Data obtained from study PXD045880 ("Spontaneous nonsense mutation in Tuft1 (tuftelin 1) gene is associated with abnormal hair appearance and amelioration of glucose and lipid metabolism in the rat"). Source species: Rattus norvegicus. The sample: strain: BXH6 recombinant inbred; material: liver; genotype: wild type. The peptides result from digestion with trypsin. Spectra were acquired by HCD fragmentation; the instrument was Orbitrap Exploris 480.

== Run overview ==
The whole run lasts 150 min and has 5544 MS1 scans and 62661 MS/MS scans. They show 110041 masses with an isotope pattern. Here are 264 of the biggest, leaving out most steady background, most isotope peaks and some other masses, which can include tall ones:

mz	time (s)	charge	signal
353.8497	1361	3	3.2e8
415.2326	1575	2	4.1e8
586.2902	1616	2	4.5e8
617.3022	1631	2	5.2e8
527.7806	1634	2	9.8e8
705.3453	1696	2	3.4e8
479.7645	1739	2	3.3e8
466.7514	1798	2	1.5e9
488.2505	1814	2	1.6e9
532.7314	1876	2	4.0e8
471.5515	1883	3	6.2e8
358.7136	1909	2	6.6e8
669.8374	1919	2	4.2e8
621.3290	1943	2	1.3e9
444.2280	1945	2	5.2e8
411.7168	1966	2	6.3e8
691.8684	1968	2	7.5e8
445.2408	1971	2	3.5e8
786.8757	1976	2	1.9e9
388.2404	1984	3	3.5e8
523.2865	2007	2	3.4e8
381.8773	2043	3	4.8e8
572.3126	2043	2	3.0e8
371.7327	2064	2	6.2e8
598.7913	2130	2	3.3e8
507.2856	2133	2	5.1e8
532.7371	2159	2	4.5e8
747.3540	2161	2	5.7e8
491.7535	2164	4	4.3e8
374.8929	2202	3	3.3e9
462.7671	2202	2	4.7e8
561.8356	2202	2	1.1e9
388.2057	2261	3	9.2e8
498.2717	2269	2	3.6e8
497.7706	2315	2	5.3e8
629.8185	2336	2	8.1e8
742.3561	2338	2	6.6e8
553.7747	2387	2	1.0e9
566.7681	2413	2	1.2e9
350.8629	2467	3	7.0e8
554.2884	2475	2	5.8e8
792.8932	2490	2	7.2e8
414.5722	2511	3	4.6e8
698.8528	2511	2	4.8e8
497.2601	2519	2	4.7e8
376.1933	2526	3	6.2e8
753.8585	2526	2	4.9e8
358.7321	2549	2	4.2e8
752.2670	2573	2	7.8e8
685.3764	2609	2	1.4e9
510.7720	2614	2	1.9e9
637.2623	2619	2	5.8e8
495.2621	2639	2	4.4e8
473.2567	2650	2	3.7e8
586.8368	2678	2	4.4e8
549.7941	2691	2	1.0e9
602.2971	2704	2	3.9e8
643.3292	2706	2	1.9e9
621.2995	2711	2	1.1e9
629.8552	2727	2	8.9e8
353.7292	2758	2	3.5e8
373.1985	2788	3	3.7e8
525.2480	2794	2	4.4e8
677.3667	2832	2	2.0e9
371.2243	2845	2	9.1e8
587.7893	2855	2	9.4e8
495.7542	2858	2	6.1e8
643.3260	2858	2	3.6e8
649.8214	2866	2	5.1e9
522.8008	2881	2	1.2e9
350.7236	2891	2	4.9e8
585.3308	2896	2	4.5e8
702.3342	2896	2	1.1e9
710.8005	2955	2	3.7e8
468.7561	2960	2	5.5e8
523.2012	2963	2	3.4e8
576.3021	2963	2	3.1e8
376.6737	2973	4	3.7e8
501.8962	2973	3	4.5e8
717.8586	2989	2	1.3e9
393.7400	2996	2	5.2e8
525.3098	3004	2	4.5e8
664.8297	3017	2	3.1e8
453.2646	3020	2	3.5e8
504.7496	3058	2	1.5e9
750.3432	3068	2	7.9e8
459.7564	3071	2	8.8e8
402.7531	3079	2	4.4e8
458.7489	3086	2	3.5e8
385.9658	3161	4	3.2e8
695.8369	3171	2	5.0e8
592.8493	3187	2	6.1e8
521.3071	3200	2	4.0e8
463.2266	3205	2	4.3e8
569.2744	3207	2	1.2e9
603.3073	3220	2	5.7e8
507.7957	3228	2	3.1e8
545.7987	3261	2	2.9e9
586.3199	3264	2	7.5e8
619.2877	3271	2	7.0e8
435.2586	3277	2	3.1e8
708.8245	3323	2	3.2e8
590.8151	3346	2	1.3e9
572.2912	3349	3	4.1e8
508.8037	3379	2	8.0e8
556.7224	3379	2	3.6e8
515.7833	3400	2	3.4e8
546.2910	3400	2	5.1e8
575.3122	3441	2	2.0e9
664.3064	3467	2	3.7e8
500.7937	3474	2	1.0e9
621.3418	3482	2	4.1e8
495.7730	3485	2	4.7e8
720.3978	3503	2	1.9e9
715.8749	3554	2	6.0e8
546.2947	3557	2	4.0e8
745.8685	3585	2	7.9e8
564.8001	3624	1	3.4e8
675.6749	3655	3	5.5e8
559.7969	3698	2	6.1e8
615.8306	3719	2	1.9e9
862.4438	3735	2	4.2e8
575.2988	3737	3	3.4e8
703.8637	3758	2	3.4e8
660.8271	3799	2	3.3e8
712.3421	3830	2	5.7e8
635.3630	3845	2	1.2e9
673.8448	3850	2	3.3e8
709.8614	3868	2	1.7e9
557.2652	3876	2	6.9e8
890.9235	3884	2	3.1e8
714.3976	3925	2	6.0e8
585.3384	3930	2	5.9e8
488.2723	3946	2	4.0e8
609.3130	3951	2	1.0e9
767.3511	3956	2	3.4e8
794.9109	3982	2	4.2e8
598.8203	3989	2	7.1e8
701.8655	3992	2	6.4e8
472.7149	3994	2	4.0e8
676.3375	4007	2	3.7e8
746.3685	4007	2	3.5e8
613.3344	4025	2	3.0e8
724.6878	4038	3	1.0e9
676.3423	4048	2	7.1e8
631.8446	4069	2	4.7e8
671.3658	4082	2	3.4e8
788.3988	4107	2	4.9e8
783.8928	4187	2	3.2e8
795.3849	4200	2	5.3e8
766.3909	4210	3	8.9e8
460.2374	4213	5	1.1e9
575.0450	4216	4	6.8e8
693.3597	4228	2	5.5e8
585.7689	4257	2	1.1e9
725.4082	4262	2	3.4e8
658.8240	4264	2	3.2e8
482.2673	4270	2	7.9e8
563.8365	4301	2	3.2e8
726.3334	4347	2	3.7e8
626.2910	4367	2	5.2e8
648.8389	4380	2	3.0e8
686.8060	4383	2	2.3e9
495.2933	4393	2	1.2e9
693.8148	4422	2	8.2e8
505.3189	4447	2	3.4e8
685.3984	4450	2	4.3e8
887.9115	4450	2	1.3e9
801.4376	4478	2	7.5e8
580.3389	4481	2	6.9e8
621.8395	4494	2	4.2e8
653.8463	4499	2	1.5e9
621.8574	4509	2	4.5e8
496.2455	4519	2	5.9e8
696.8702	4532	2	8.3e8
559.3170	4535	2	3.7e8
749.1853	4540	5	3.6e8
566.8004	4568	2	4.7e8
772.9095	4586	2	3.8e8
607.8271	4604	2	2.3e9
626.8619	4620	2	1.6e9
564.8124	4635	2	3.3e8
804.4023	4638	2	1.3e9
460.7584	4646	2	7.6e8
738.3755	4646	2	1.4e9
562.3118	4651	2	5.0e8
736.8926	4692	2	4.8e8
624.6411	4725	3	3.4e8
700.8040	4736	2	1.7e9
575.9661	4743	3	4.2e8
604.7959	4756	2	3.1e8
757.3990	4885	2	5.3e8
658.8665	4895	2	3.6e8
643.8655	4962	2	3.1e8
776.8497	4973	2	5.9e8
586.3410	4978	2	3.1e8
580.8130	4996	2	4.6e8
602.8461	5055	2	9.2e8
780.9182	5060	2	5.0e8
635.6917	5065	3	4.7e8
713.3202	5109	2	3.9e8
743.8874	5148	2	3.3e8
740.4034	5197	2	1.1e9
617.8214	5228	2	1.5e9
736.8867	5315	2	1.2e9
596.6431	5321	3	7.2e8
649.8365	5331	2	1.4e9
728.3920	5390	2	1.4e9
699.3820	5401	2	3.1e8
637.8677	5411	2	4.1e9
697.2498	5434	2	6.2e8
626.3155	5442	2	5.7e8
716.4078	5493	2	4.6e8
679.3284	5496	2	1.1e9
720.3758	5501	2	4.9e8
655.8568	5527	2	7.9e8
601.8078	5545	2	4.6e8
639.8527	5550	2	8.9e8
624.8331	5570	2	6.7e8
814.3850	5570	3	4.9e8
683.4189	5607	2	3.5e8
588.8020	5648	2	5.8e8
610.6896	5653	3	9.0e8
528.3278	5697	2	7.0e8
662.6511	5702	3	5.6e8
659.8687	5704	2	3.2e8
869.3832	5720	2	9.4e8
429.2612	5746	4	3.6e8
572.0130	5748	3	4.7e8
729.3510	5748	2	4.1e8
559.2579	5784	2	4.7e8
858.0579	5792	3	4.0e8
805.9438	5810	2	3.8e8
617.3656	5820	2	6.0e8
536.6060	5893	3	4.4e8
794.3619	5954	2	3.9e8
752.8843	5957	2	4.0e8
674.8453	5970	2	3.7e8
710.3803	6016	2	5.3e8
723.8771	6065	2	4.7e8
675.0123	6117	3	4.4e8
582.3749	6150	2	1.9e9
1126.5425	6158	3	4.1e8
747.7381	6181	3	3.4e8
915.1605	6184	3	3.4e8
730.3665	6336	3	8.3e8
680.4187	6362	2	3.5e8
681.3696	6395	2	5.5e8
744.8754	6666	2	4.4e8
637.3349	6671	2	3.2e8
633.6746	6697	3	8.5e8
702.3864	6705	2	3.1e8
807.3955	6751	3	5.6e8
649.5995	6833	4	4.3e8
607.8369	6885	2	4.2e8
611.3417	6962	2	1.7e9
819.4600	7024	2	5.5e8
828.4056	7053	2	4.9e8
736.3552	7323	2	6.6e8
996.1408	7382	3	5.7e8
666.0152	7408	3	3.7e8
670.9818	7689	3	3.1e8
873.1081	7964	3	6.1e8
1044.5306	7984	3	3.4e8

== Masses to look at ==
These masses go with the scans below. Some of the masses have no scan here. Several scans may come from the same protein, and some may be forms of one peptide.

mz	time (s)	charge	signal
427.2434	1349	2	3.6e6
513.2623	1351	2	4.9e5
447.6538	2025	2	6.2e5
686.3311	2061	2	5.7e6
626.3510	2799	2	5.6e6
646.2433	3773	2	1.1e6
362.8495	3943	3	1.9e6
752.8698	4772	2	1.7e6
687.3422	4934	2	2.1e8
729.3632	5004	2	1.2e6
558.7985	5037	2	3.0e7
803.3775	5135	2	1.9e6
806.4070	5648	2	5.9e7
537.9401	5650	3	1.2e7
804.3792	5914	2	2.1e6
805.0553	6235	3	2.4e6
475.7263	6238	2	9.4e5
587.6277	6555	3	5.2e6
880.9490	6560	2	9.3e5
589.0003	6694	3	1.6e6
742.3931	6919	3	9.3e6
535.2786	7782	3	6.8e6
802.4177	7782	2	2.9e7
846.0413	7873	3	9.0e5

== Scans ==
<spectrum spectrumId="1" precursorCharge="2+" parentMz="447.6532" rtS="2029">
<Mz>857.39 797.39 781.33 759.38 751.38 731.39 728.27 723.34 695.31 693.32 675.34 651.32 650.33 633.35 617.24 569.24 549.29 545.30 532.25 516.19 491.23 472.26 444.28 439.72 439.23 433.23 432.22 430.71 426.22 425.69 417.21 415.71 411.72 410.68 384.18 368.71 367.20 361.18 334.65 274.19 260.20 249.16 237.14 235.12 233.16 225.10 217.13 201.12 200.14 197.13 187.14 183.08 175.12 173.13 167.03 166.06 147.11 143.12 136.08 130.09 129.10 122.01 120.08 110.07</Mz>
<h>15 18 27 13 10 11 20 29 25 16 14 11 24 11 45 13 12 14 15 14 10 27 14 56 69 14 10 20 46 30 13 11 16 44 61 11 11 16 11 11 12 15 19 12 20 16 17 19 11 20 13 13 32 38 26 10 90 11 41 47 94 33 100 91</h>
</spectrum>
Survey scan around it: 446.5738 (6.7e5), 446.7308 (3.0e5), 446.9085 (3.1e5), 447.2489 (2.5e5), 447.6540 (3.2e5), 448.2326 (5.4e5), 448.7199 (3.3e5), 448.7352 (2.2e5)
Top hit: C[Methylthio]QTC[Methylthio]GYK
Chance of being right: 95%
Alternative assignments: -
From: Serine/threonine-protein kinase A-Raf (Araf, P14056) (or a close relative)
Interpreted peaks:
- 147.11: y1
- 367.20: y3
- 516.19: y4
- 617.24: y5
- 129.10: y1-H2O
- 130.09: y1-NH3
- 728.27: y6-NH3
- 122.01: a1
- 136.08: immonium Y

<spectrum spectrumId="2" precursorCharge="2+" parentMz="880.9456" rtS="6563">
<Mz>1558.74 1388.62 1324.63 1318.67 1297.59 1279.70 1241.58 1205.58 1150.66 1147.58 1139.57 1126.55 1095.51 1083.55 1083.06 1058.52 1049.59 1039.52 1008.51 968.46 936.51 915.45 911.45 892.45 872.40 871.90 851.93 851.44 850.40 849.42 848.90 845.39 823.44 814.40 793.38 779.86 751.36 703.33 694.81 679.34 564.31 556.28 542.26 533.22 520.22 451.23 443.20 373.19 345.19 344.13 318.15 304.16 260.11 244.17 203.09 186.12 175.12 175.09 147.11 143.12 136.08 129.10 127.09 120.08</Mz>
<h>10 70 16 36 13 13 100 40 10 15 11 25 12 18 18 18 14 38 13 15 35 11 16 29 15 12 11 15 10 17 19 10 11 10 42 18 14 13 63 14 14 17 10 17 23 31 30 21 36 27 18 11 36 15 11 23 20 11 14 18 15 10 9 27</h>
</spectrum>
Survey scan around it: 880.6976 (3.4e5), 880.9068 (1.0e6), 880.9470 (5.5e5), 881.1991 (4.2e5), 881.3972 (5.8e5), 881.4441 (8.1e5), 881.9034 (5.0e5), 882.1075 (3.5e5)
Top hit: DPMVIFFTSGTTGYPK
Chance of being right: 90%
Alternative assignments: -
From: medium-chain acyl-CoA ligase (Acsm1, B5DFA3)
Interpreted peaks:
- 147.11: y1
- 244.17: y2
- 911.45: y9
- 1058.52: y10
- 1205.58: y11
- 1318.67: y12
- 344.13: b3
- 443.20: b4
- 556.28: b5
- 1095.51: b10
- 129.10: y1-H2O
- 793.38: y8-NH3
- 120.08: immonium F
- 136.08: immonium Y

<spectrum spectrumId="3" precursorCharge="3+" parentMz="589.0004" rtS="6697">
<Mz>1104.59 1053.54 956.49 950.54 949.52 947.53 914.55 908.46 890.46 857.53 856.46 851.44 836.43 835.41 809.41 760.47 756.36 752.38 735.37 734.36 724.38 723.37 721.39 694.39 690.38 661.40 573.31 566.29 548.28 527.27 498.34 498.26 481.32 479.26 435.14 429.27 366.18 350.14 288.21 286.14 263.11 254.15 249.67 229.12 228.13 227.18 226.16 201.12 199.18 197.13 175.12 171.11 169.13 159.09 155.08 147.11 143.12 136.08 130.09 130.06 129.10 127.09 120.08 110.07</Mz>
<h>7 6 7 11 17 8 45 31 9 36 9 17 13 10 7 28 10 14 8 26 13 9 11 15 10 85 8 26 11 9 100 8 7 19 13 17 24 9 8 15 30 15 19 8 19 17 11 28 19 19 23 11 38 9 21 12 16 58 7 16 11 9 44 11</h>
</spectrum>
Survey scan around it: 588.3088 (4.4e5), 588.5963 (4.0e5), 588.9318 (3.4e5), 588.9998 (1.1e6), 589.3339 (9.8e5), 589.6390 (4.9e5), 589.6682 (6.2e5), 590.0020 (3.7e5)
Top hit: DIHLSWVGPVYPILR
Chance of being right: 99%
Alternative assignments: -
From: Cytochrome P450 4F6 (Cyp4f6, P51871)
Interpreted peaks:
- 175.12: y1
- 288.21: y2
- 498.34: y4
- 249.67: y4++
- 661.40: y5
- 760.47: y6
- 857.53: y7
- 429.27: y7++
- 914.55: y8
- 229.12: b2
- 366.18: b3
- 479.26: b4
- 566.29: b5
- 752.38: b6
- 851.44: b7
- 908.46: b8
- 1104.59: b10
- 481.32: y4-NH3
- 548.28: b5-H2O
- 734.36: b6-H2O
- 890.46: b8-H2O
- 201.12: a2
- 724.38: a6
- 127.09: GP-CO internal
- 155.08: GP internal
- 169.13: PV-CO internal
- 197.13: PV internal
- 199.18: IL-CO internal
- 227.18: IL internal
- 254.15: VGP internal
- 110.07: immonium H
- 136.08: immonium Y
- 159.09: immonium W

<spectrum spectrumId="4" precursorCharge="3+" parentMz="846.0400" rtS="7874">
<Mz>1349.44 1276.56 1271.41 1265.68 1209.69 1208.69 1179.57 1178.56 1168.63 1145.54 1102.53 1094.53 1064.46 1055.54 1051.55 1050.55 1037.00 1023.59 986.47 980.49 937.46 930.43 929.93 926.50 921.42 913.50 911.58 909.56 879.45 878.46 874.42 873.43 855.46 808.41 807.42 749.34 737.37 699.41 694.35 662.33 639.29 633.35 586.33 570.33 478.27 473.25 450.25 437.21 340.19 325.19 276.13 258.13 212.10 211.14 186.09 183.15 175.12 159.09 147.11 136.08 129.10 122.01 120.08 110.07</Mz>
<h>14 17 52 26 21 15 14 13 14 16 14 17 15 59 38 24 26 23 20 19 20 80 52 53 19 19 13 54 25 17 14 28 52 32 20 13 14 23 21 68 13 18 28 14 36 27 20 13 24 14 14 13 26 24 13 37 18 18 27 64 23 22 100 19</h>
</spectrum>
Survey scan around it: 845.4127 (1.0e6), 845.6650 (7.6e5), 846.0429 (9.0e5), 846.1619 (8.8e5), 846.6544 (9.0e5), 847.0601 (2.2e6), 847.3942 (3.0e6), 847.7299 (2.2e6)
Top hit: AWGSEM[Oxidation]NC[Methylthio]DTNPLEAGLDYFIK
Chance of being right: 90%
Alternative assignments: -
From: Dimethylglycine dehydrogenase, mitochondrial (Dmgdh, Q63342)
Interpreted peaks:
- 147.11: y1
- 570.33: y4
- 855.46: y7
- 926.50: y8
- 1055.54: y9
- 1168.63: y10
- 1265.68: y11
- 633.35: y11++
- 929.93: y16++
- 258.13: b2
- 1271.41: b11
- 129.10: y1-H2O
- 921.42: y16-NH3++
- 325.19: NPL internal
- 340.19: PLE internal
- 120.08: immonium F
- 136.08: immonium Y
- 159.09: immonium W
- 930.43: y16++ 13C

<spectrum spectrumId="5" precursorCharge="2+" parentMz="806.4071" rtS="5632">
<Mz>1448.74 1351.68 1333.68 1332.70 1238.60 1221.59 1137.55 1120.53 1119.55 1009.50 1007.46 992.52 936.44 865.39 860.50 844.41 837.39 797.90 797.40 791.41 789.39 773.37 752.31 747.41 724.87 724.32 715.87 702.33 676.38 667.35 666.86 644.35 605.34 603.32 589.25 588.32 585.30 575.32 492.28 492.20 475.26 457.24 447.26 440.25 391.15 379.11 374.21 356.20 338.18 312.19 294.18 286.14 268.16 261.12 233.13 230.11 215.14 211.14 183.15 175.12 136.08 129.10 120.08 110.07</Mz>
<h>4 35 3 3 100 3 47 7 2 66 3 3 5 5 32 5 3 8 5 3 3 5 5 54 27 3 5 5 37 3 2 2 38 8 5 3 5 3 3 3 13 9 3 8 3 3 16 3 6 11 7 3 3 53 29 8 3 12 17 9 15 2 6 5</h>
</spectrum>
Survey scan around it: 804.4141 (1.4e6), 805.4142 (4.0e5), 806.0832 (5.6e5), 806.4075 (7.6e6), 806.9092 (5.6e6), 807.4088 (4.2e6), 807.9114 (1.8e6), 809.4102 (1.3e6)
Top hit: YPITQC[Methylthio]LAAPAVYR
Chance of being right: 99%
Alternative assignments: -
From: medium-chain acyl-CoA ligase (Acsm1, B5DFA3)
Interpreted peaks:
- 175.12: y1
- 338.18: y2
- 605.34: y5
- 676.38: y6
- 747.41: y7
- 860.50: y8
- 1009.50: y9
- 1137.55: y10
- 1238.60: y11
- 1351.68: y12
- 1448.74: y13
- 724.87: y13++
- 261.12: b2
- 374.21: b3
- 475.26: b4
- 603.32: b5
- 752.31: b6
- 865.39: b7
- 936.44: b8
- 1007.46: b9
- 588.32: y5-NH3
- 1120.53: y10-NH3
- 1333.68: y12-H2O
- 715.87: y13-H2O++
- 356.20: b3-H2O
- 457.24: b4-H2O
- 585.30: b5-H2O
- 233.13: a2
- 575.32: a5
- 837.39: a7
- 797.40: p-H2O++
- 797.90: p-NH3++
- 183.15: PI-CO internal
- 211.14: PI internal
- 215.14: IT internal
- 230.11: TQ internal
- 268.16: PAV internal
- 294.18: PIT-H2O internal
- 312.19: PIT internal
- 379.11: TQC[Methylthio] internal
- 391.15: QC[Methylthio]L internal
- 440.25: PITQ internal
- 492.20: ITQC[Methylthio] internal
- 589.25: PITQC[Methylthio] internal
- 136.08: immonium Y

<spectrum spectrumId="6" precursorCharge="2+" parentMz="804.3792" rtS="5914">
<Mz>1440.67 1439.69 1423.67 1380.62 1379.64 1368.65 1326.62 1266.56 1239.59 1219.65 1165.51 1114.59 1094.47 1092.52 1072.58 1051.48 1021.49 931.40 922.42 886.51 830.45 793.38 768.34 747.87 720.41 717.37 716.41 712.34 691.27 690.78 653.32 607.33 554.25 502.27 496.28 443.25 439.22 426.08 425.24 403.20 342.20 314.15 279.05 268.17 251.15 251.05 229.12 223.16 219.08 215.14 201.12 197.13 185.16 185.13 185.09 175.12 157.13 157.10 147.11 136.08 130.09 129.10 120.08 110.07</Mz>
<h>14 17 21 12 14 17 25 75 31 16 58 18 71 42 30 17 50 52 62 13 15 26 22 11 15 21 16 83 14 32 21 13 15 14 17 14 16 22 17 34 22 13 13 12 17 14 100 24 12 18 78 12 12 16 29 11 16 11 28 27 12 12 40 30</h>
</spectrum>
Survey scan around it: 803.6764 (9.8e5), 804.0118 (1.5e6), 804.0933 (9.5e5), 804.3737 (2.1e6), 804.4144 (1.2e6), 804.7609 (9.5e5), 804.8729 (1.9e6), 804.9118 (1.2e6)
Top hit: DLLTAYYDVDYEK
Chance of being right: 99%
Alternative assignments: -
From: Protein disulfide-isomerase A3 (Pdia3, P11598)
Interpreted peaks:
- 147.11: y1
- 439.22: y3
- 554.25: y4
- 653.32: y5
- 768.34: y6
- 931.40: y7
- 1094.47: y8
- 1165.51: y9
- 1266.56: y10
- 1379.64: y11
- 229.12: b2
- 342.20: b3
- 443.25: b4
- 129.10: y1-H2O
- 130.09: y1-NH3
- 425.24: b4-H2O
- 496.28: b5-H2O
- 201.12: a2
- 136.08: immonium Y
Another precursor seems to contribute: IAPSFAVESMEDALK (2+, m/z 804.41): b2 185.13, y7 793.38, y8 922.42, y9 1021.49, y10 1092.52, y11 1239.59, y12 1326.62, y13 1423.67

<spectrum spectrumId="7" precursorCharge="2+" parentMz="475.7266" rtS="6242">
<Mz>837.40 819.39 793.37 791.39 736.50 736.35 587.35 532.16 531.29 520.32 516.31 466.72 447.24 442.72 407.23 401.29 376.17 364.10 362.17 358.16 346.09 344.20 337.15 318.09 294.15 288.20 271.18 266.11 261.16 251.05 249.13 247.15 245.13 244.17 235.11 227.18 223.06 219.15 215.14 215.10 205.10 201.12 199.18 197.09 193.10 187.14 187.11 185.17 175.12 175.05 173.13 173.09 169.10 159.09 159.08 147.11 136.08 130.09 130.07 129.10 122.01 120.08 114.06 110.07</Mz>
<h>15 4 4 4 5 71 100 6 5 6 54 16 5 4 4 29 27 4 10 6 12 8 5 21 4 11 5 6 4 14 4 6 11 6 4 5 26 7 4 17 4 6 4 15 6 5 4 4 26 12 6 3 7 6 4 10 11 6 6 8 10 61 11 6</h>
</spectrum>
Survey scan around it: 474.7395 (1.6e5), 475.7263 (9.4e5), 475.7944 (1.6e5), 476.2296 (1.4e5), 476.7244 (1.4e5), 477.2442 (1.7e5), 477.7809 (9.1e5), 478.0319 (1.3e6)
Top hit: [Acetyl]-ATC[Methylthio]ADILR
Chance of being right: 99%
Alternative assignments: -
From: ATP-binding cassette sub-family F member 3 (Abcf3, Q66H39)
Interpreted peaks:
- 175.12: y1
- 288.20: y2
- 401.29: y3
- 516.31: y4
- 587.35: y5
- 736.35: y6
- 837.40: y7
- 114.06: b1
- 215.10: b2
- 364.10: b3
- 271.18: y2-NH3
- 197.09: b2-H2O
- 346.09: b3-H2O
- 187.11: a2
- 466.72: p-H2O++
- 199.18: IL-CO internal
- 223.06: TC[Methylthio]-CO internal
- 227.18: IL internal
- 251.05: TC[Methylthio] internal

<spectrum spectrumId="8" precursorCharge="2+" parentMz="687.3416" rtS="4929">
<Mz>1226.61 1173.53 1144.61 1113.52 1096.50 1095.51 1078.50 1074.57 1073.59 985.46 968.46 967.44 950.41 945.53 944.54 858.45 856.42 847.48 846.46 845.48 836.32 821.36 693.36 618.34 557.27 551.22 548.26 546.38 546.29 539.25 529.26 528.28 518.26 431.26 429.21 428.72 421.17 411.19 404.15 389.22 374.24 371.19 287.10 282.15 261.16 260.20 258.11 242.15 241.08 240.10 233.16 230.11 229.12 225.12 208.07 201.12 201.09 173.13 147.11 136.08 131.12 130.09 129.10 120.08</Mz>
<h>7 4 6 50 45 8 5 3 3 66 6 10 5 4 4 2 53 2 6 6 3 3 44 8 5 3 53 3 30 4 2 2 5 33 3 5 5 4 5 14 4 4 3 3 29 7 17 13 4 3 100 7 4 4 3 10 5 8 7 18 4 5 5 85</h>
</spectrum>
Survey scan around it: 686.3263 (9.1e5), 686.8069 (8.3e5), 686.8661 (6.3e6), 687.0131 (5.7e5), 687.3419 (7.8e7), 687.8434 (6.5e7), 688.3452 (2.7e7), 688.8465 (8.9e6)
Top hit: FLQEYFDGNLK
Chance of being right: 99%
Alternative assignments: -
From: Protein disulfide-isomerase A3 (Pdia3, P11598)
Interpreted peaks:
- 147.11: y1
- 260.20: y2
- 374.24: y3
- 431.26: y4
- 546.29: y5
- 693.36: y6
- 856.42: y7
- 428.72: y7++
- 985.46: y8
- 1113.52: y9
- 557.27: y9++
- 1226.61: y10
- 261.16: b2
- 389.22: b3
- 518.26: b4
- 129.10: y1-H2O
- 130.09: y1-NH3
- 528.28: y5-H2O
- 529.26: y5-NH3
- 1095.51: y9-H2O
- 1096.50: y9-NH3
- 548.26: y9-H2O++
- 233.16: a2
- 230.11: QE-CO internal
- 240.10: QE-H2O internal
- 242.15: LQ internal
- 258.11: QE internal
- 287.10: DGN internal
- 371.19: LQE internal
- 421.17: QEY internal
- 120.08: immonium F
- 136.08: immonium Y

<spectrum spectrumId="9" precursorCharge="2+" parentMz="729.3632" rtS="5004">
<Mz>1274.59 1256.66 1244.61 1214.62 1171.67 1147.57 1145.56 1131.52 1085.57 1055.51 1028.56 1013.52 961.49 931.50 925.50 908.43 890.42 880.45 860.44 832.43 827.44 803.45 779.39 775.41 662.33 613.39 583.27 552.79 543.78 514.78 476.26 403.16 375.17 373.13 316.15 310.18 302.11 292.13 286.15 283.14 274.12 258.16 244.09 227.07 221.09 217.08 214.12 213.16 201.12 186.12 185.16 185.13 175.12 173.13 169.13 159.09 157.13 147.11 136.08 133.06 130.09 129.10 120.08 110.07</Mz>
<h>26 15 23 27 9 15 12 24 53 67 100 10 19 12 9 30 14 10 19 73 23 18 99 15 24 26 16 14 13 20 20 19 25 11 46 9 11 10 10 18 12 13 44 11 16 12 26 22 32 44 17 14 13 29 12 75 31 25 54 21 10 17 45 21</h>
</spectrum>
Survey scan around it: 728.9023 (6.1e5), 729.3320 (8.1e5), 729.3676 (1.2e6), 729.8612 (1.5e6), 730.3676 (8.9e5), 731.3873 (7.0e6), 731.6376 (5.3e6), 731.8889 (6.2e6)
Top hit: DQEGPVGLADFGPR
Chance of being right: 90%
Alternative assignments: -
From: Carbohydrate-responsive element-binding protein (Mlxipl, Q8VIP2)
Interpreted peaks:
- 175.12: y1
- 476.26: y4
- 662.33: y6
- 775.41: y7
- 832.43: y8
- 931.50: y9
- 1028.56: y10
- 514.78: y10++
- 1085.57: y11
- 1214.62: y12
- 244.09: b2
- 373.13: b3
- 227.07: b2-NH3
- 120.08: immonium F

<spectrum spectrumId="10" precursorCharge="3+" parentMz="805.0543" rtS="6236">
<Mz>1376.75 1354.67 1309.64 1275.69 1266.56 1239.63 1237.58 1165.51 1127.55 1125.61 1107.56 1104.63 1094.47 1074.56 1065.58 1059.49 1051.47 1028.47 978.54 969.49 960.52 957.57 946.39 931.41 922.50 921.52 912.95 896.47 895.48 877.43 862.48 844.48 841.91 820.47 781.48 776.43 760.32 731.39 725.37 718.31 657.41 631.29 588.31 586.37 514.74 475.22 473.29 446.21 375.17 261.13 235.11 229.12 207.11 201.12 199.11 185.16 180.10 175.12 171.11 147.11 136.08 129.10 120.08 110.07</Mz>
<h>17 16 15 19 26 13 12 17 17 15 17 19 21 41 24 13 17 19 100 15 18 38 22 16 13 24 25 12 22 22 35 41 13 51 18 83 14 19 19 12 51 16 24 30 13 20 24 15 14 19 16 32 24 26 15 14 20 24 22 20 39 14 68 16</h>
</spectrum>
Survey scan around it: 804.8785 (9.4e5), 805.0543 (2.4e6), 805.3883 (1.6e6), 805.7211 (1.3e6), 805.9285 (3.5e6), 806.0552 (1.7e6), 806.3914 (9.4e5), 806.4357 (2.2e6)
Top hit: IM[Oxidation]NAGQEEGIDNFGTYALNALR
Chance of being right: 99%
Alternative assignments: -
From: Dimethylglycine dehydrogenase, mitochondrial (Dmgdh, Q63342)
Interpreted peaks:
- 175.12: y1
- 473.29: y4
- 586.37: y5
- 657.41: y6
- 820.47: y7
- 921.52: y8
- 978.54: y9
- 1125.61: y10
- 1239.63: y11
- 1354.67: y12
- 261.13: b2
- 375.17: b3
- 446.21: b4
- 631.29: b6
- 760.32: b7
- 946.39: b9
- 1059.49: b10
- 960.52: y9-H2O
- 725.37: y13-H2O++
- 120.08: immonium F
- 136.08: immonium Y

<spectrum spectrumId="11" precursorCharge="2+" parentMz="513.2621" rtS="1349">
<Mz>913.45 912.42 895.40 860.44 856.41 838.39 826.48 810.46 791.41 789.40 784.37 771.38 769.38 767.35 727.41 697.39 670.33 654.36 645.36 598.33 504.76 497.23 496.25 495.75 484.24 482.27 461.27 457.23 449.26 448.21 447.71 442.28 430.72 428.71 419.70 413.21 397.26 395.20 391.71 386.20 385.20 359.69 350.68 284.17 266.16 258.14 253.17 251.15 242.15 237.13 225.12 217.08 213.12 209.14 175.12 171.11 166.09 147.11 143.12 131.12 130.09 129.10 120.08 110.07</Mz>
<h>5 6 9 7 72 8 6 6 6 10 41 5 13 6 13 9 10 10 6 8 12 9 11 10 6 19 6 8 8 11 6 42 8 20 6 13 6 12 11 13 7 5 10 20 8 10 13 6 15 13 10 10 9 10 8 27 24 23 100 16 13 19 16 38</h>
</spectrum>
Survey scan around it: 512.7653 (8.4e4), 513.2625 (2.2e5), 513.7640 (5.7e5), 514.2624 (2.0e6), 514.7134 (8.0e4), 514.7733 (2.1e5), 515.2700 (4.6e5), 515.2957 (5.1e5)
Top hit: LQNWAHEK
Chance of being right: 98%
Alternative assignments: -
From: Vacuolar protein sorting-associated protein 11 homolog (Vps11, D3ZTB4)
Interpreted peaks:
- 147.11: y1
- 413.21: y3
- 484.24: y4
- 670.33: y5
- 784.37: y6
- 912.42: y7
- 242.15: b2
- 129.10: y1-H2O
- 130.09: y1-NH3
- 258.14: y2-H2O
- 395.20: y3-H2O
- 767.35: y6-NH3
- 895.40: y7-NH3
- 447.71: y7-H2O++
- 448.21: y7-NH3++
- 225.12: b2-NH3
- 110.07: immonium H

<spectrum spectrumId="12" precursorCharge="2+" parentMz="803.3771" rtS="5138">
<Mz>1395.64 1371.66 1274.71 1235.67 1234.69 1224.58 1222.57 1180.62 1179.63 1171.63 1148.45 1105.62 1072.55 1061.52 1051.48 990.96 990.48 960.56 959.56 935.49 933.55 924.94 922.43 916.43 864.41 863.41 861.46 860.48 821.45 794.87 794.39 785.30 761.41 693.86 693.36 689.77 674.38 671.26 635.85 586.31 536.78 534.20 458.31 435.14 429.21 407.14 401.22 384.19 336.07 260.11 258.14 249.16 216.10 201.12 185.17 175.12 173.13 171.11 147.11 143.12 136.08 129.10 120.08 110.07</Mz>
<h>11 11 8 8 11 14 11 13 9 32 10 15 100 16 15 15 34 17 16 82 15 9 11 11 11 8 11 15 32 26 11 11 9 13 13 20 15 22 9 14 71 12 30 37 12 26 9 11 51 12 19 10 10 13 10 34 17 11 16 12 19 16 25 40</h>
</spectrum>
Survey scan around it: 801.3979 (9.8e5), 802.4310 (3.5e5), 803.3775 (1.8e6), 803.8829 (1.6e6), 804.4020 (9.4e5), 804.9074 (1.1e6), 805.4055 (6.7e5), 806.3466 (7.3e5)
Top hit: AC[Methylthio]DVVHNFTDAVIR
Chance of being right: 99%
Alternative assignments: -
From: Cytochrome P450 4F6 (Cyp4f6, P51871)
Interpreted peaks:
- 175.12: y1
- 458.31: y4
- 674.38: y6
- 821.45: y7
- 935.49: y8
- 1072.55: y9
- 536.78: y9++
- 1171.63: y10
- 586.31: y10++
- 635.85: y11++
- 693.36: y12++
- 336.07: b3
- 435.14: b4
- 534.20: b5
- 671.26: b6
- 1148.45: b10
- 407.14: a4
- 794.87: p-NH3++
- 143.12: AV-CO internal
- 171.11: AV internal
- 110.07: immonium H
- 120.08: immonium F
- 693.86: y12++ 13C

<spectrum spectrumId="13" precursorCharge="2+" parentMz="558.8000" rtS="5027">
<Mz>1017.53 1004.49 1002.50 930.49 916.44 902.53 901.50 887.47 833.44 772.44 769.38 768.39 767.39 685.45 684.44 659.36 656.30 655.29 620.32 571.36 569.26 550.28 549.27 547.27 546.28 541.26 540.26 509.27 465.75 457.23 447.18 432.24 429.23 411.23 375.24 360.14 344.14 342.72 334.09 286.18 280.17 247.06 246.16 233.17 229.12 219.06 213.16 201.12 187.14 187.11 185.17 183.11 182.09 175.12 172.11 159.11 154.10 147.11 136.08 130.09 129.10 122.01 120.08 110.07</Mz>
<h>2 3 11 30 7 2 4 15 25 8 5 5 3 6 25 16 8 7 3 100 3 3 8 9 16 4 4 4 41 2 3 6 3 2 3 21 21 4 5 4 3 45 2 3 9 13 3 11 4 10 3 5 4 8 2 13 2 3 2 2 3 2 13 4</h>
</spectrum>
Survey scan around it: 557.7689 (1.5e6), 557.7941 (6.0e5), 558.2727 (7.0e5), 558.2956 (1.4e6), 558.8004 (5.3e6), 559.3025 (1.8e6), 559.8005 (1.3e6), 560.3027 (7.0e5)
Top hit: VSPC[Methylthio]LPVLSR
Chance of being right: 99%
Alternative assignments: -
From: Importin subunit alpha (Kpna6, Q3KR98)
Interpreted peaks:
- 175.12: y1
- 375.24: y3
- 571.36: y5
- 286.18: y5++
- 684.44: y6
- 342.72: y6++
- 833.44: y7
- 930.49: y8
- 465.75: y8++
- 1017.53: y9
- 509.27: y9++
- 187.11: b2
- 457.23: y8-NH3++
- 159.11: a2
- 550.28: p-NH3++
- 183.11: LS-H2O internal
- 185.17: VL-CO internal
- 201.12: LS internal
- 213.16: VL internal
- 219.06: PC[Methylthio]-CO internal
- 247.06: PC[Methylthio] internal
- 334.09: SPC[Methylthio] internal
- 360.14: PC[Methylthio]L internal
- 447.18: SPC[Methylthio]L internal

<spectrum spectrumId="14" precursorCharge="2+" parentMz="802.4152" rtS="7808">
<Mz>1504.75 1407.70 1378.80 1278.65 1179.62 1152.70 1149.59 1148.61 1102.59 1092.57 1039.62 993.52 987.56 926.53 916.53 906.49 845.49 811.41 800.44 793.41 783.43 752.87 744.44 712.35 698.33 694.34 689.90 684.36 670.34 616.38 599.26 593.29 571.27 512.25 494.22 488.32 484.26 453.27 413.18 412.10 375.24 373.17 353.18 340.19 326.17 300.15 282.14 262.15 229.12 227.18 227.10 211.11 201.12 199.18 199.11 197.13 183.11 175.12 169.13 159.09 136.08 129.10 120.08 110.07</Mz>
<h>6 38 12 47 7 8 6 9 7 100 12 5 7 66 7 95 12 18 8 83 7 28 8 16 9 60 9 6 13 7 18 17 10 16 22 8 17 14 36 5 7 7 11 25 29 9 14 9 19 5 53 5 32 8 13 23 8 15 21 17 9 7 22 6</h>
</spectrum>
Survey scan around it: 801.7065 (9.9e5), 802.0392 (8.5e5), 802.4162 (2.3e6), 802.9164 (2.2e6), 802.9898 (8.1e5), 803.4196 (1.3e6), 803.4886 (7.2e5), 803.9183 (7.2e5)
Top hit: VPEWWLVTVGC[Methylthio]IR
Chance of being right: 99%
Alternative assignments: -
From: medium-chain acyl-CoA ligase (Acsm1, B5DFA3)
Interpreted peaks:
- 175.12: y1
- 494.22: y4
- 593.29: y5
- 694.34: y6
- 793.41: y7
- 906.49: y8
- 1092.57: y9
- 1278.65: y10
- 1407.70: y11
- 1504.75: y12
- 752.87: y12++
- 197.13: b2
- 326.17: b3
- 512.25: b4
- 698.33: b5
- 811.41: b6
- 993.52: b8-H2O
- 169.13: a2
- 670.34: a5
- 183.11: VT-H2O internal
- 199.11: PE-CO internal
- 201.12: VT internal
- 227.10: PE internal
- 373.17: WW internal
- 413.18: PEW internal
- 599.26: PEWW internal
- 712.35: PEWWL internal
- 159.09: immonium W

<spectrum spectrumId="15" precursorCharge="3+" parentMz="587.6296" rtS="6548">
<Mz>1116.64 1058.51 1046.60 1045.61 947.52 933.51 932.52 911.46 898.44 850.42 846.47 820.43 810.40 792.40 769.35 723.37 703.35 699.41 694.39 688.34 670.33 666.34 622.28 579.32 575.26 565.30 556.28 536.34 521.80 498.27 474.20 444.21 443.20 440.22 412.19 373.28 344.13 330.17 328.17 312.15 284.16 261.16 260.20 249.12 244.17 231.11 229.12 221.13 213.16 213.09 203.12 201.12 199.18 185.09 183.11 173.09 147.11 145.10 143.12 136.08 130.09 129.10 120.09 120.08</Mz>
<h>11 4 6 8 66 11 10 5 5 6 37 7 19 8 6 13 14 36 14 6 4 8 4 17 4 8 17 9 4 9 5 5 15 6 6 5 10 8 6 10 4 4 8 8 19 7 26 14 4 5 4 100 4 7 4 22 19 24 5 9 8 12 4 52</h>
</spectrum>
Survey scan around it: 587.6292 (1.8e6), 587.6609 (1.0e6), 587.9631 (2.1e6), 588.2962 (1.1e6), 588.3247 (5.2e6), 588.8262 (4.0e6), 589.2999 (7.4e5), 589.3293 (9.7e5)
The same neutral mass as scan 2, in a different charge state and at about the same time. Shared peaks include scan 2's b3, b4, b5, y1, y2, y9 and y10.
Top hit: DPMVIFFTSGTTGYPK
Chance of being right: 90%
Alternative assignments: -
From: medium-chain acyl-CoA ligase (Acsm1, B5DFA3)
Interpreted peaks:
- 147.11: y1
- 244.17: y2
- 565.30: y5
- 666.34: y6
- 723.37: y7
- 810.40: y8
- 911.46: y9
- 1058.51: y10
- 213.09: b2
- 344.13: b3
- 443.20: b4
- 556.28: b5
- 703.35: b6
- 850.42: b7
- 129.10: y1-H2O
- 130.09: y1-NH3
- 792.40: y8-H2O
- 185.09: a2
- 328.17: PMV internal
- 120.08: immonium F
- 136.08: immonium Y

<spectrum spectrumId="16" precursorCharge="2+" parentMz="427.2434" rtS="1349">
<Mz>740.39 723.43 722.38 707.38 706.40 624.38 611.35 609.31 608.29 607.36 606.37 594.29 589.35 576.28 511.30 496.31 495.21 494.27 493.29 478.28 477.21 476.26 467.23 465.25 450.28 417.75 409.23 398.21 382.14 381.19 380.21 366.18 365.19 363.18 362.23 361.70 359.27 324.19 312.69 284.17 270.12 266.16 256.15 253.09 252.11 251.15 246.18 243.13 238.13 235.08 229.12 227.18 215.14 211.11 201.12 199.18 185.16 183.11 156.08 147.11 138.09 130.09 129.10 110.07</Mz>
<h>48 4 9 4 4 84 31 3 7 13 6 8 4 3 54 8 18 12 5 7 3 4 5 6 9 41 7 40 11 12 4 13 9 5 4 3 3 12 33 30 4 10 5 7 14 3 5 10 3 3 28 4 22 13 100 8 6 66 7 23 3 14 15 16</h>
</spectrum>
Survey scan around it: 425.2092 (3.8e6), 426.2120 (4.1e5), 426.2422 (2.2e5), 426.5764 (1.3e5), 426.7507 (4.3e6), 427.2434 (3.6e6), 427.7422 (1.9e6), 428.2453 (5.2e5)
Top hit: IEDHIVK
Chance of being right: 95%
Alternative assignments: -
From: Insulin-degrading enzyme (Ide, P35559)
Interpreted peaks:
- 147.11: y1
- 246.18: y2
- 359.27: y3
- 611.35: y5
- 740.39: y6
- 243.13: b2
- 495.21: b4
- 608.29: b5
- 707.38: b6
- 129.10: y1-H2O
- 130.09: y1-NH3
- 722.38: y6-H2O
- 361.70: y6-H2O++
- 477.21: b4-H2O
- 215.14: a2
- 467.23: a4
- 366.18: DHI internal
- 382.14: EDH internal
- 465.25: DHIV internal
- 110.07: immonium H

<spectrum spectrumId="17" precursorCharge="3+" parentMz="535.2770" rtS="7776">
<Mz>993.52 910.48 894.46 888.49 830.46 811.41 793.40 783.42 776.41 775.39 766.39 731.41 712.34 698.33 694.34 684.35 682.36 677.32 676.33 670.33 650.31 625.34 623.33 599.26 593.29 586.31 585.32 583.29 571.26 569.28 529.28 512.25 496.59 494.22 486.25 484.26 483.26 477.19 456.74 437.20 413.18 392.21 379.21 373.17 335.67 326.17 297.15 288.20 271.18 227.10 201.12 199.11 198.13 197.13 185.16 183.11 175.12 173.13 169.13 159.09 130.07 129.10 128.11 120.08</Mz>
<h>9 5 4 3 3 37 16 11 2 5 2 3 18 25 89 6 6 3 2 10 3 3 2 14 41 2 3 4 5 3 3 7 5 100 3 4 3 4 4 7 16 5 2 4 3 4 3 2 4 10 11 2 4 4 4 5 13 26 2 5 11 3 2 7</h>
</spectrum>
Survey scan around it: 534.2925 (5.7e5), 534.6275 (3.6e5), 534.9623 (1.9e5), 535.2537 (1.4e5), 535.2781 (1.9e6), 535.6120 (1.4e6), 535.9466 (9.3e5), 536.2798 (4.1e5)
Same neutral mass as scan 14, in a different charge state. Recurring here: that scan's b4, b5, b6, y1, y4, y5, y6 and y7.
Top hit: VPEWWLVTVGC[Methylthio]IR
Chance of being right: 99%
Alternative assignments: -
From: medium-chain acyl-CoA ligase (Acsm1, B5DFA3)
Interpreted peaks:
- 175.12: y1
- 288.20: y2
- 437.20: y3
- 494.22: y4
- 593.29: y5
- 297.15: y5++
- 694.34: y6
- 793.40: y7
- 197.13: b2
- 326.17: b3
- 512.25: b4
- 698.33: b5
- 811.41: b6
- 910.48: b7
- 271.18: y2-NH3
- 477.19: y4-NH3
- 676.33: y6-H2O
- 775.39: y7-H2O
- 888.49: y8-H2O
- 993.52: b8-H2O
- 169.13: a2
- 670.33: a5
- 783.42: a6
- 173.13: VT-CO internal
- 183.11: VT-H2O internal
- 199.11: PE-CO internal
- 201.12: VT internal
- 227.10: PE internal
- 373.17: WW internal
- 413.18: PEW internal
- 585.32: WWLV internal
- 599.26: PEWW internal
- 712.34: PEWWL internal
- 159.09: immonium W

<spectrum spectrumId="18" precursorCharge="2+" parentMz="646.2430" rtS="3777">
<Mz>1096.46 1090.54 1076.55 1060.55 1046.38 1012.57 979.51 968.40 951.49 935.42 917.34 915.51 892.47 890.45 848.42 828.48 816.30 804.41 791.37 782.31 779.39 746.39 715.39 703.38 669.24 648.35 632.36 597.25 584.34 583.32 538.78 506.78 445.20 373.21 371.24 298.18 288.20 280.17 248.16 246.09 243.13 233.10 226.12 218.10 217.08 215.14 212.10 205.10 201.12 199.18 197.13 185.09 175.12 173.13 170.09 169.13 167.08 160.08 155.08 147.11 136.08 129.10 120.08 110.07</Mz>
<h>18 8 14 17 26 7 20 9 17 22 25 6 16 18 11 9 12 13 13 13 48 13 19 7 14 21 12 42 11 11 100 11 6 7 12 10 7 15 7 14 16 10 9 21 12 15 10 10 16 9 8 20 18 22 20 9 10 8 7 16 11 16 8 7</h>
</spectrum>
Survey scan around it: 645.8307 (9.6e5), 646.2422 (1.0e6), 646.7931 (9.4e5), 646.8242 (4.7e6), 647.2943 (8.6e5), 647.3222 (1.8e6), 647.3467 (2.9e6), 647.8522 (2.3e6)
Top hit: NMETFC[Methylthio]EESR
Chance of being right: 90%
Alternative assignments: -
From: Leucine--tRNA ligase, cytoplasmic (Lars1, Q5PPJ6)
Interpreted peaks:
- 175.12: y1
- 669.24: y5
- 816.30: y6
- 917.34: y7
- 1046.38: y8
- 246.09: b2
- 218.10: a2
- 120.08: immonium F

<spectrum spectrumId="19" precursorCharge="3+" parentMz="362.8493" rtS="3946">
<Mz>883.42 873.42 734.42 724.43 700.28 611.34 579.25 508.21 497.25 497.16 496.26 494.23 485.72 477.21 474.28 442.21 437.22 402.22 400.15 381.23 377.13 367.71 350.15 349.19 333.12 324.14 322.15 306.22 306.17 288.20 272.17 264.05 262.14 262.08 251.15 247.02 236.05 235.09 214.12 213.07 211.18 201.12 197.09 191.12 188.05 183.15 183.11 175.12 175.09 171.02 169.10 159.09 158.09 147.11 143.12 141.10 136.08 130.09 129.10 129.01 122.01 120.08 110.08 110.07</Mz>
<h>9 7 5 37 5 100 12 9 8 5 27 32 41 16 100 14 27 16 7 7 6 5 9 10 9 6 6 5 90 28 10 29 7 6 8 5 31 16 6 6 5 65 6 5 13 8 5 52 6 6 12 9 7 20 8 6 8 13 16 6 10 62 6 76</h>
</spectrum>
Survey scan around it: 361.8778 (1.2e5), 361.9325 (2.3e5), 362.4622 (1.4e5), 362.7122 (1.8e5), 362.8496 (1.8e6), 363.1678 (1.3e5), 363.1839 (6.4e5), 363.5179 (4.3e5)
Top hit: VNC[Methylthio]LHWIR
Chance of being right: 99%
Alternative assignments: -
From: Elongator complex protein 2 (Elp2, Q496Z0)
Interpreted peaks:
- 175.12: y1
- 288.20: y2
- 474.28: y3
- 611.34: y4
- 306.17: y4++
- 724.43: y5
- 873.42: y6
- 437.22: y6++
- 494.23: y7++
- 214.12: b2
- 158.09: y1-NH3
- 485.72: y7-NH3++
- 197.09: b2-NH3
- 236.05: NC[Methylthio]-CO internal
- 251.15: LH internal
- 264.05: NC[Methylthio] internal
- 324.14: HW internal
- 377.13: NC[Methylthio]L internal
- 400.15: C[Methylthio]LH internal
- 110.07: immonium H
- 159.09: immonium W

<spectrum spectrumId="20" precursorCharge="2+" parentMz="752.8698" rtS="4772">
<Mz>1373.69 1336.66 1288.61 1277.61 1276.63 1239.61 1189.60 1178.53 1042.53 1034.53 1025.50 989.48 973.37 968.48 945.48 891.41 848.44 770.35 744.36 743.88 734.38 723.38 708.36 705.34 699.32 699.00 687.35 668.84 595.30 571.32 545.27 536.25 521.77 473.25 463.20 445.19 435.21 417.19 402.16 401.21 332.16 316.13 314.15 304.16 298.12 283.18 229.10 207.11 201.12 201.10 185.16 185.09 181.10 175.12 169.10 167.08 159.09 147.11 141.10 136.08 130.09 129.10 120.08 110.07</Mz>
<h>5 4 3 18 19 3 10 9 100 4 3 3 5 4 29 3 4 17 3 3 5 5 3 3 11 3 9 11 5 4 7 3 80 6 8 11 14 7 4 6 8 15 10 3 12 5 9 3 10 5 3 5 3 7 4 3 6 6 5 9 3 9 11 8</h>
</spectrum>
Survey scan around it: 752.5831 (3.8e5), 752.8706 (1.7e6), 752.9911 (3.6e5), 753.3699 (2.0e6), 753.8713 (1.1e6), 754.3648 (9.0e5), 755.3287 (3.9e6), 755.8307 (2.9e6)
Top hit: MPSFPPNYGLPER
Chance of being right: 99%
Alternative assignments: -
From: NADH dehydrogenase [ubiquinone] 1 beta subcomplex subunit 7 (Ndufb7, D3ZLT1)
Interpreted peaks:
- 175.12: y1
- 304.16: y2
- 401.21: y3
- 571.32: y5
- 734.38: y6
- 945.48: y8
- 473.25: y8++
- 1042.53: y9
- 521.77: y9++
- 1189.60: y10
- 595.30: y10++
- 1276.63: y11
- 1373.69: y12
- 687.35: y12++
- 316.13: b3
- 463.20: b4
- 1025.50: y9-NH3
- 298.12: b3-H2O
- 445.19: b4-H2O
- 201.10: a2
- 435.21: a4
- 744.36: p-NH3++
- 167.08: PS-H2O internal
- 185.09: PS internal
- 314.15: PSF-H2O internal
- 332.16: PSF internal
- 545.27: PNYGL internal
- 120.08: immonium F
- 136.08: immonium Y

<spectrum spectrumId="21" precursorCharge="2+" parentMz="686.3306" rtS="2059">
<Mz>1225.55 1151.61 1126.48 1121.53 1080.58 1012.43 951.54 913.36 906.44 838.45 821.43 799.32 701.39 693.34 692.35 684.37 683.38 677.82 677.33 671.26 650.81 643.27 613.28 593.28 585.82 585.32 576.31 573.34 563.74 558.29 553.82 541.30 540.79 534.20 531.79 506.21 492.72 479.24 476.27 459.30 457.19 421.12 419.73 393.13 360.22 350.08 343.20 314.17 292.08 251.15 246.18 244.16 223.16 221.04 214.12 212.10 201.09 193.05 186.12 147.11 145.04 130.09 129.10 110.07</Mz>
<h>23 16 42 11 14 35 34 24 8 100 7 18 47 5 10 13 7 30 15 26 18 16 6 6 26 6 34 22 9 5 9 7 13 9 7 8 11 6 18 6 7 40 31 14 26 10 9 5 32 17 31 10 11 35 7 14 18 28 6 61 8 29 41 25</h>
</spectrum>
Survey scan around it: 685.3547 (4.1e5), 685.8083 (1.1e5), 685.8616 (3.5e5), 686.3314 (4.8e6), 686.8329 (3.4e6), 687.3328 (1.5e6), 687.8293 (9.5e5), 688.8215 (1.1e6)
Top hit: AC[Methylthio]AELHQNVNVK
Chance of being right: 99%
Alternative assignments: -
From: Vacuolar protein sorting-associated protein 35 (Vps35, A0A8I6AI89)
Interpreted peaks:
- 147.11: y1
- 246.18: y2
- 360.22: y3
- 459.30: y4
- 573.34: y5
- 701.39: y6
- 838.45: y7
- 419.73: y7++
- 951.54: y8
- 476.27: y8++
- 1080.58: y9
- 540.79: y9++
- 1151.61: y10
- 576.31: y10++
- 650.81: y11++
- 221.04: b2
- 292.08: b3
- 421.12: b4
- 534.20: b5
- 671.26: b6
- 799.32: b7
- 913.36: b8
- 457.19: b8++
- 1012.43: b9
- 1126.48: b10
- 563.74: b10++
- 1225.55: b11
- 613.28: b11++
- 129.10: y1-H2O
- 130.09: y1-NH3
- 343.20: y3-NH3
- 684.37: y6-NH3
- 821.43: y7-NH3
- 531.79: y9-H2O++
- 193.05: a2
- 393.13: a4
- 506.21: a5
- 643.27: a6
- 677.33: p-H2O++
- 677.82: p-NH3++
- 186.12: NV-CO internal
- 201.09: AE internal
- 214.12: NV internal
- 223.16: LH-CO internal
- 251.15: LH internal
- 314.17: AEL internal
- 350.08: C[Methylthio]AE internal
- 479.24: HQNV internal
- 110.07: immonium H

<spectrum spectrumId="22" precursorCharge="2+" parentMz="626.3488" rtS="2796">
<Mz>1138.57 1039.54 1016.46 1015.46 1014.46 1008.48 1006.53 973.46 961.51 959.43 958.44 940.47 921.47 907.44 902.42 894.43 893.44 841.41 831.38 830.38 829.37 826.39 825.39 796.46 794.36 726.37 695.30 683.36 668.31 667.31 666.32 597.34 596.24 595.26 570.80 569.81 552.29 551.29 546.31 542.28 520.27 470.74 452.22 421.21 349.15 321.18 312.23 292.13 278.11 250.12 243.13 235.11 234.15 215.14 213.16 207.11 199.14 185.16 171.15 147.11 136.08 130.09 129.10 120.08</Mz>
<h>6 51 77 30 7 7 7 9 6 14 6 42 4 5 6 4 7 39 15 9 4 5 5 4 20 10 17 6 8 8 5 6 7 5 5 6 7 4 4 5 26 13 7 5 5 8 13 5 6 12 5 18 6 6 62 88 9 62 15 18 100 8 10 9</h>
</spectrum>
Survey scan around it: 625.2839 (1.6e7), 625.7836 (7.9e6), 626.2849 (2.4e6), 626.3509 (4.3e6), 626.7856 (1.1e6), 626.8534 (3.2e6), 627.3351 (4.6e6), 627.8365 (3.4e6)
Top hit: LVVVDEHDVVK
Chance of being right: 99%
Alternative assignments: -
From: 5'-AMP-activated protein kinase subunit gamma-1 (Prkag1, P80385)
Interpreted peaks:
- 147.11: y1
- 597.34: y5
- 726.37: y6
- 841.41: y7
- 421.21: y7++
- 940.47: y8
- 470.74: y8++
- 1039.54: y9
- 520.27: y9++
- 569.81: y10++
- 213.16: b2
- 312.23: b3
- 907.44: b8
- 1006.53: b9
- 129.10: y1-H2O
- 130.09: y1-NH3
- 185.16: a2

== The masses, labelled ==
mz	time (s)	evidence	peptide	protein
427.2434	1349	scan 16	IEDHIVK	Ide
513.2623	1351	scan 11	LQNWAHEK	Vps11
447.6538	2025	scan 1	C[Methylthio]QTC[Methylthio]GYK	Araf (or a close relative)
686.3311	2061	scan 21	AC[Methylthio]AELHQNVNVK	Vps35
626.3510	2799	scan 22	LVVVDEHDVVK	Prkag1
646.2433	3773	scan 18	NMETFC[Methylthio]EESR	Lars1
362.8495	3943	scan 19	VNC[Methylthio]LHWIR	Elp2
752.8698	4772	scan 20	MPSFPPNYGLPER	Ndufb7
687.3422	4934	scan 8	FLQEYFDGNLK	Pdia3
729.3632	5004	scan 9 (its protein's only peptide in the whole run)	DQEGPVGLADFGPR	Mlxipl (rests on one peptide)
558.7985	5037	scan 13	VSPC[Methylthio]LPVLSR	Kpna6
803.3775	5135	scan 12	AC[Methylthio]DVVHNFTDAVIR	Cyp4f6
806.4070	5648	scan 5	YPITQC[Methylthio]LAAPAVYR	Acsm1
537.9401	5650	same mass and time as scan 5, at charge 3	YPITQC[Methylthio]LAAPAVYR	Acsm1
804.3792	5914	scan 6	DLLTAYYDVDYEK	Pdia3
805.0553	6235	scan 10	IM[Oxidation]NAGQEEGIDNFGTYALNALR	Dmgdh
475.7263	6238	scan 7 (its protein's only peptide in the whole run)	[Acetyl]-ATC[Methylthio]ADILR	Abcf3 (rests on one peptide)
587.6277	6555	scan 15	DPMVIFFTSGTTGYPK	Acsm1
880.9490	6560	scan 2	DPMVIFFTSGTTGYPK	Acsm1
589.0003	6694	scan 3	DIHLSWVGPVYPILR	Cyp4f6
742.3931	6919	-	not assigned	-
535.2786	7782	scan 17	VPEWWLVTVGC[Methylthio]IR	Acsm1
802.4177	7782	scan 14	VPEWWLVTVGC[Methylthio]IR	Acsm1
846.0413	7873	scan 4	AWGSEM[Oxidation]NC[Methylthio]DTNPLEAGLDYFIK	Dmgdh

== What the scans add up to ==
- Scans 2, 5, 14, 15 and 17: 3 peptides of medium-chain acyl-CoA ligase (Acsm1, B5DFA3). These scans cover residues 121-133, 219-234 and 309-322 of its 577 residues.
- Scans 3 and 12: 2 peptides of Cytochrome P450 4F6 (Cyp4f6, P51871). These scans cover residues 86-100 and 259-272 of its 537 residues.
- Scans 4 and 10: 2 peptides of Dimethylglycine dehydrogenase, mitochondrial (Dmgdh, Q63342). These scans cover residues 691-712 and 719-740 of its 857 residues.
- Scans 6 and 8: 2 peptides of Protein disulfide-isomerase A3 (Pdia3, P11598). These scans cover residues 259-271 and 352-362 of its 505 residues.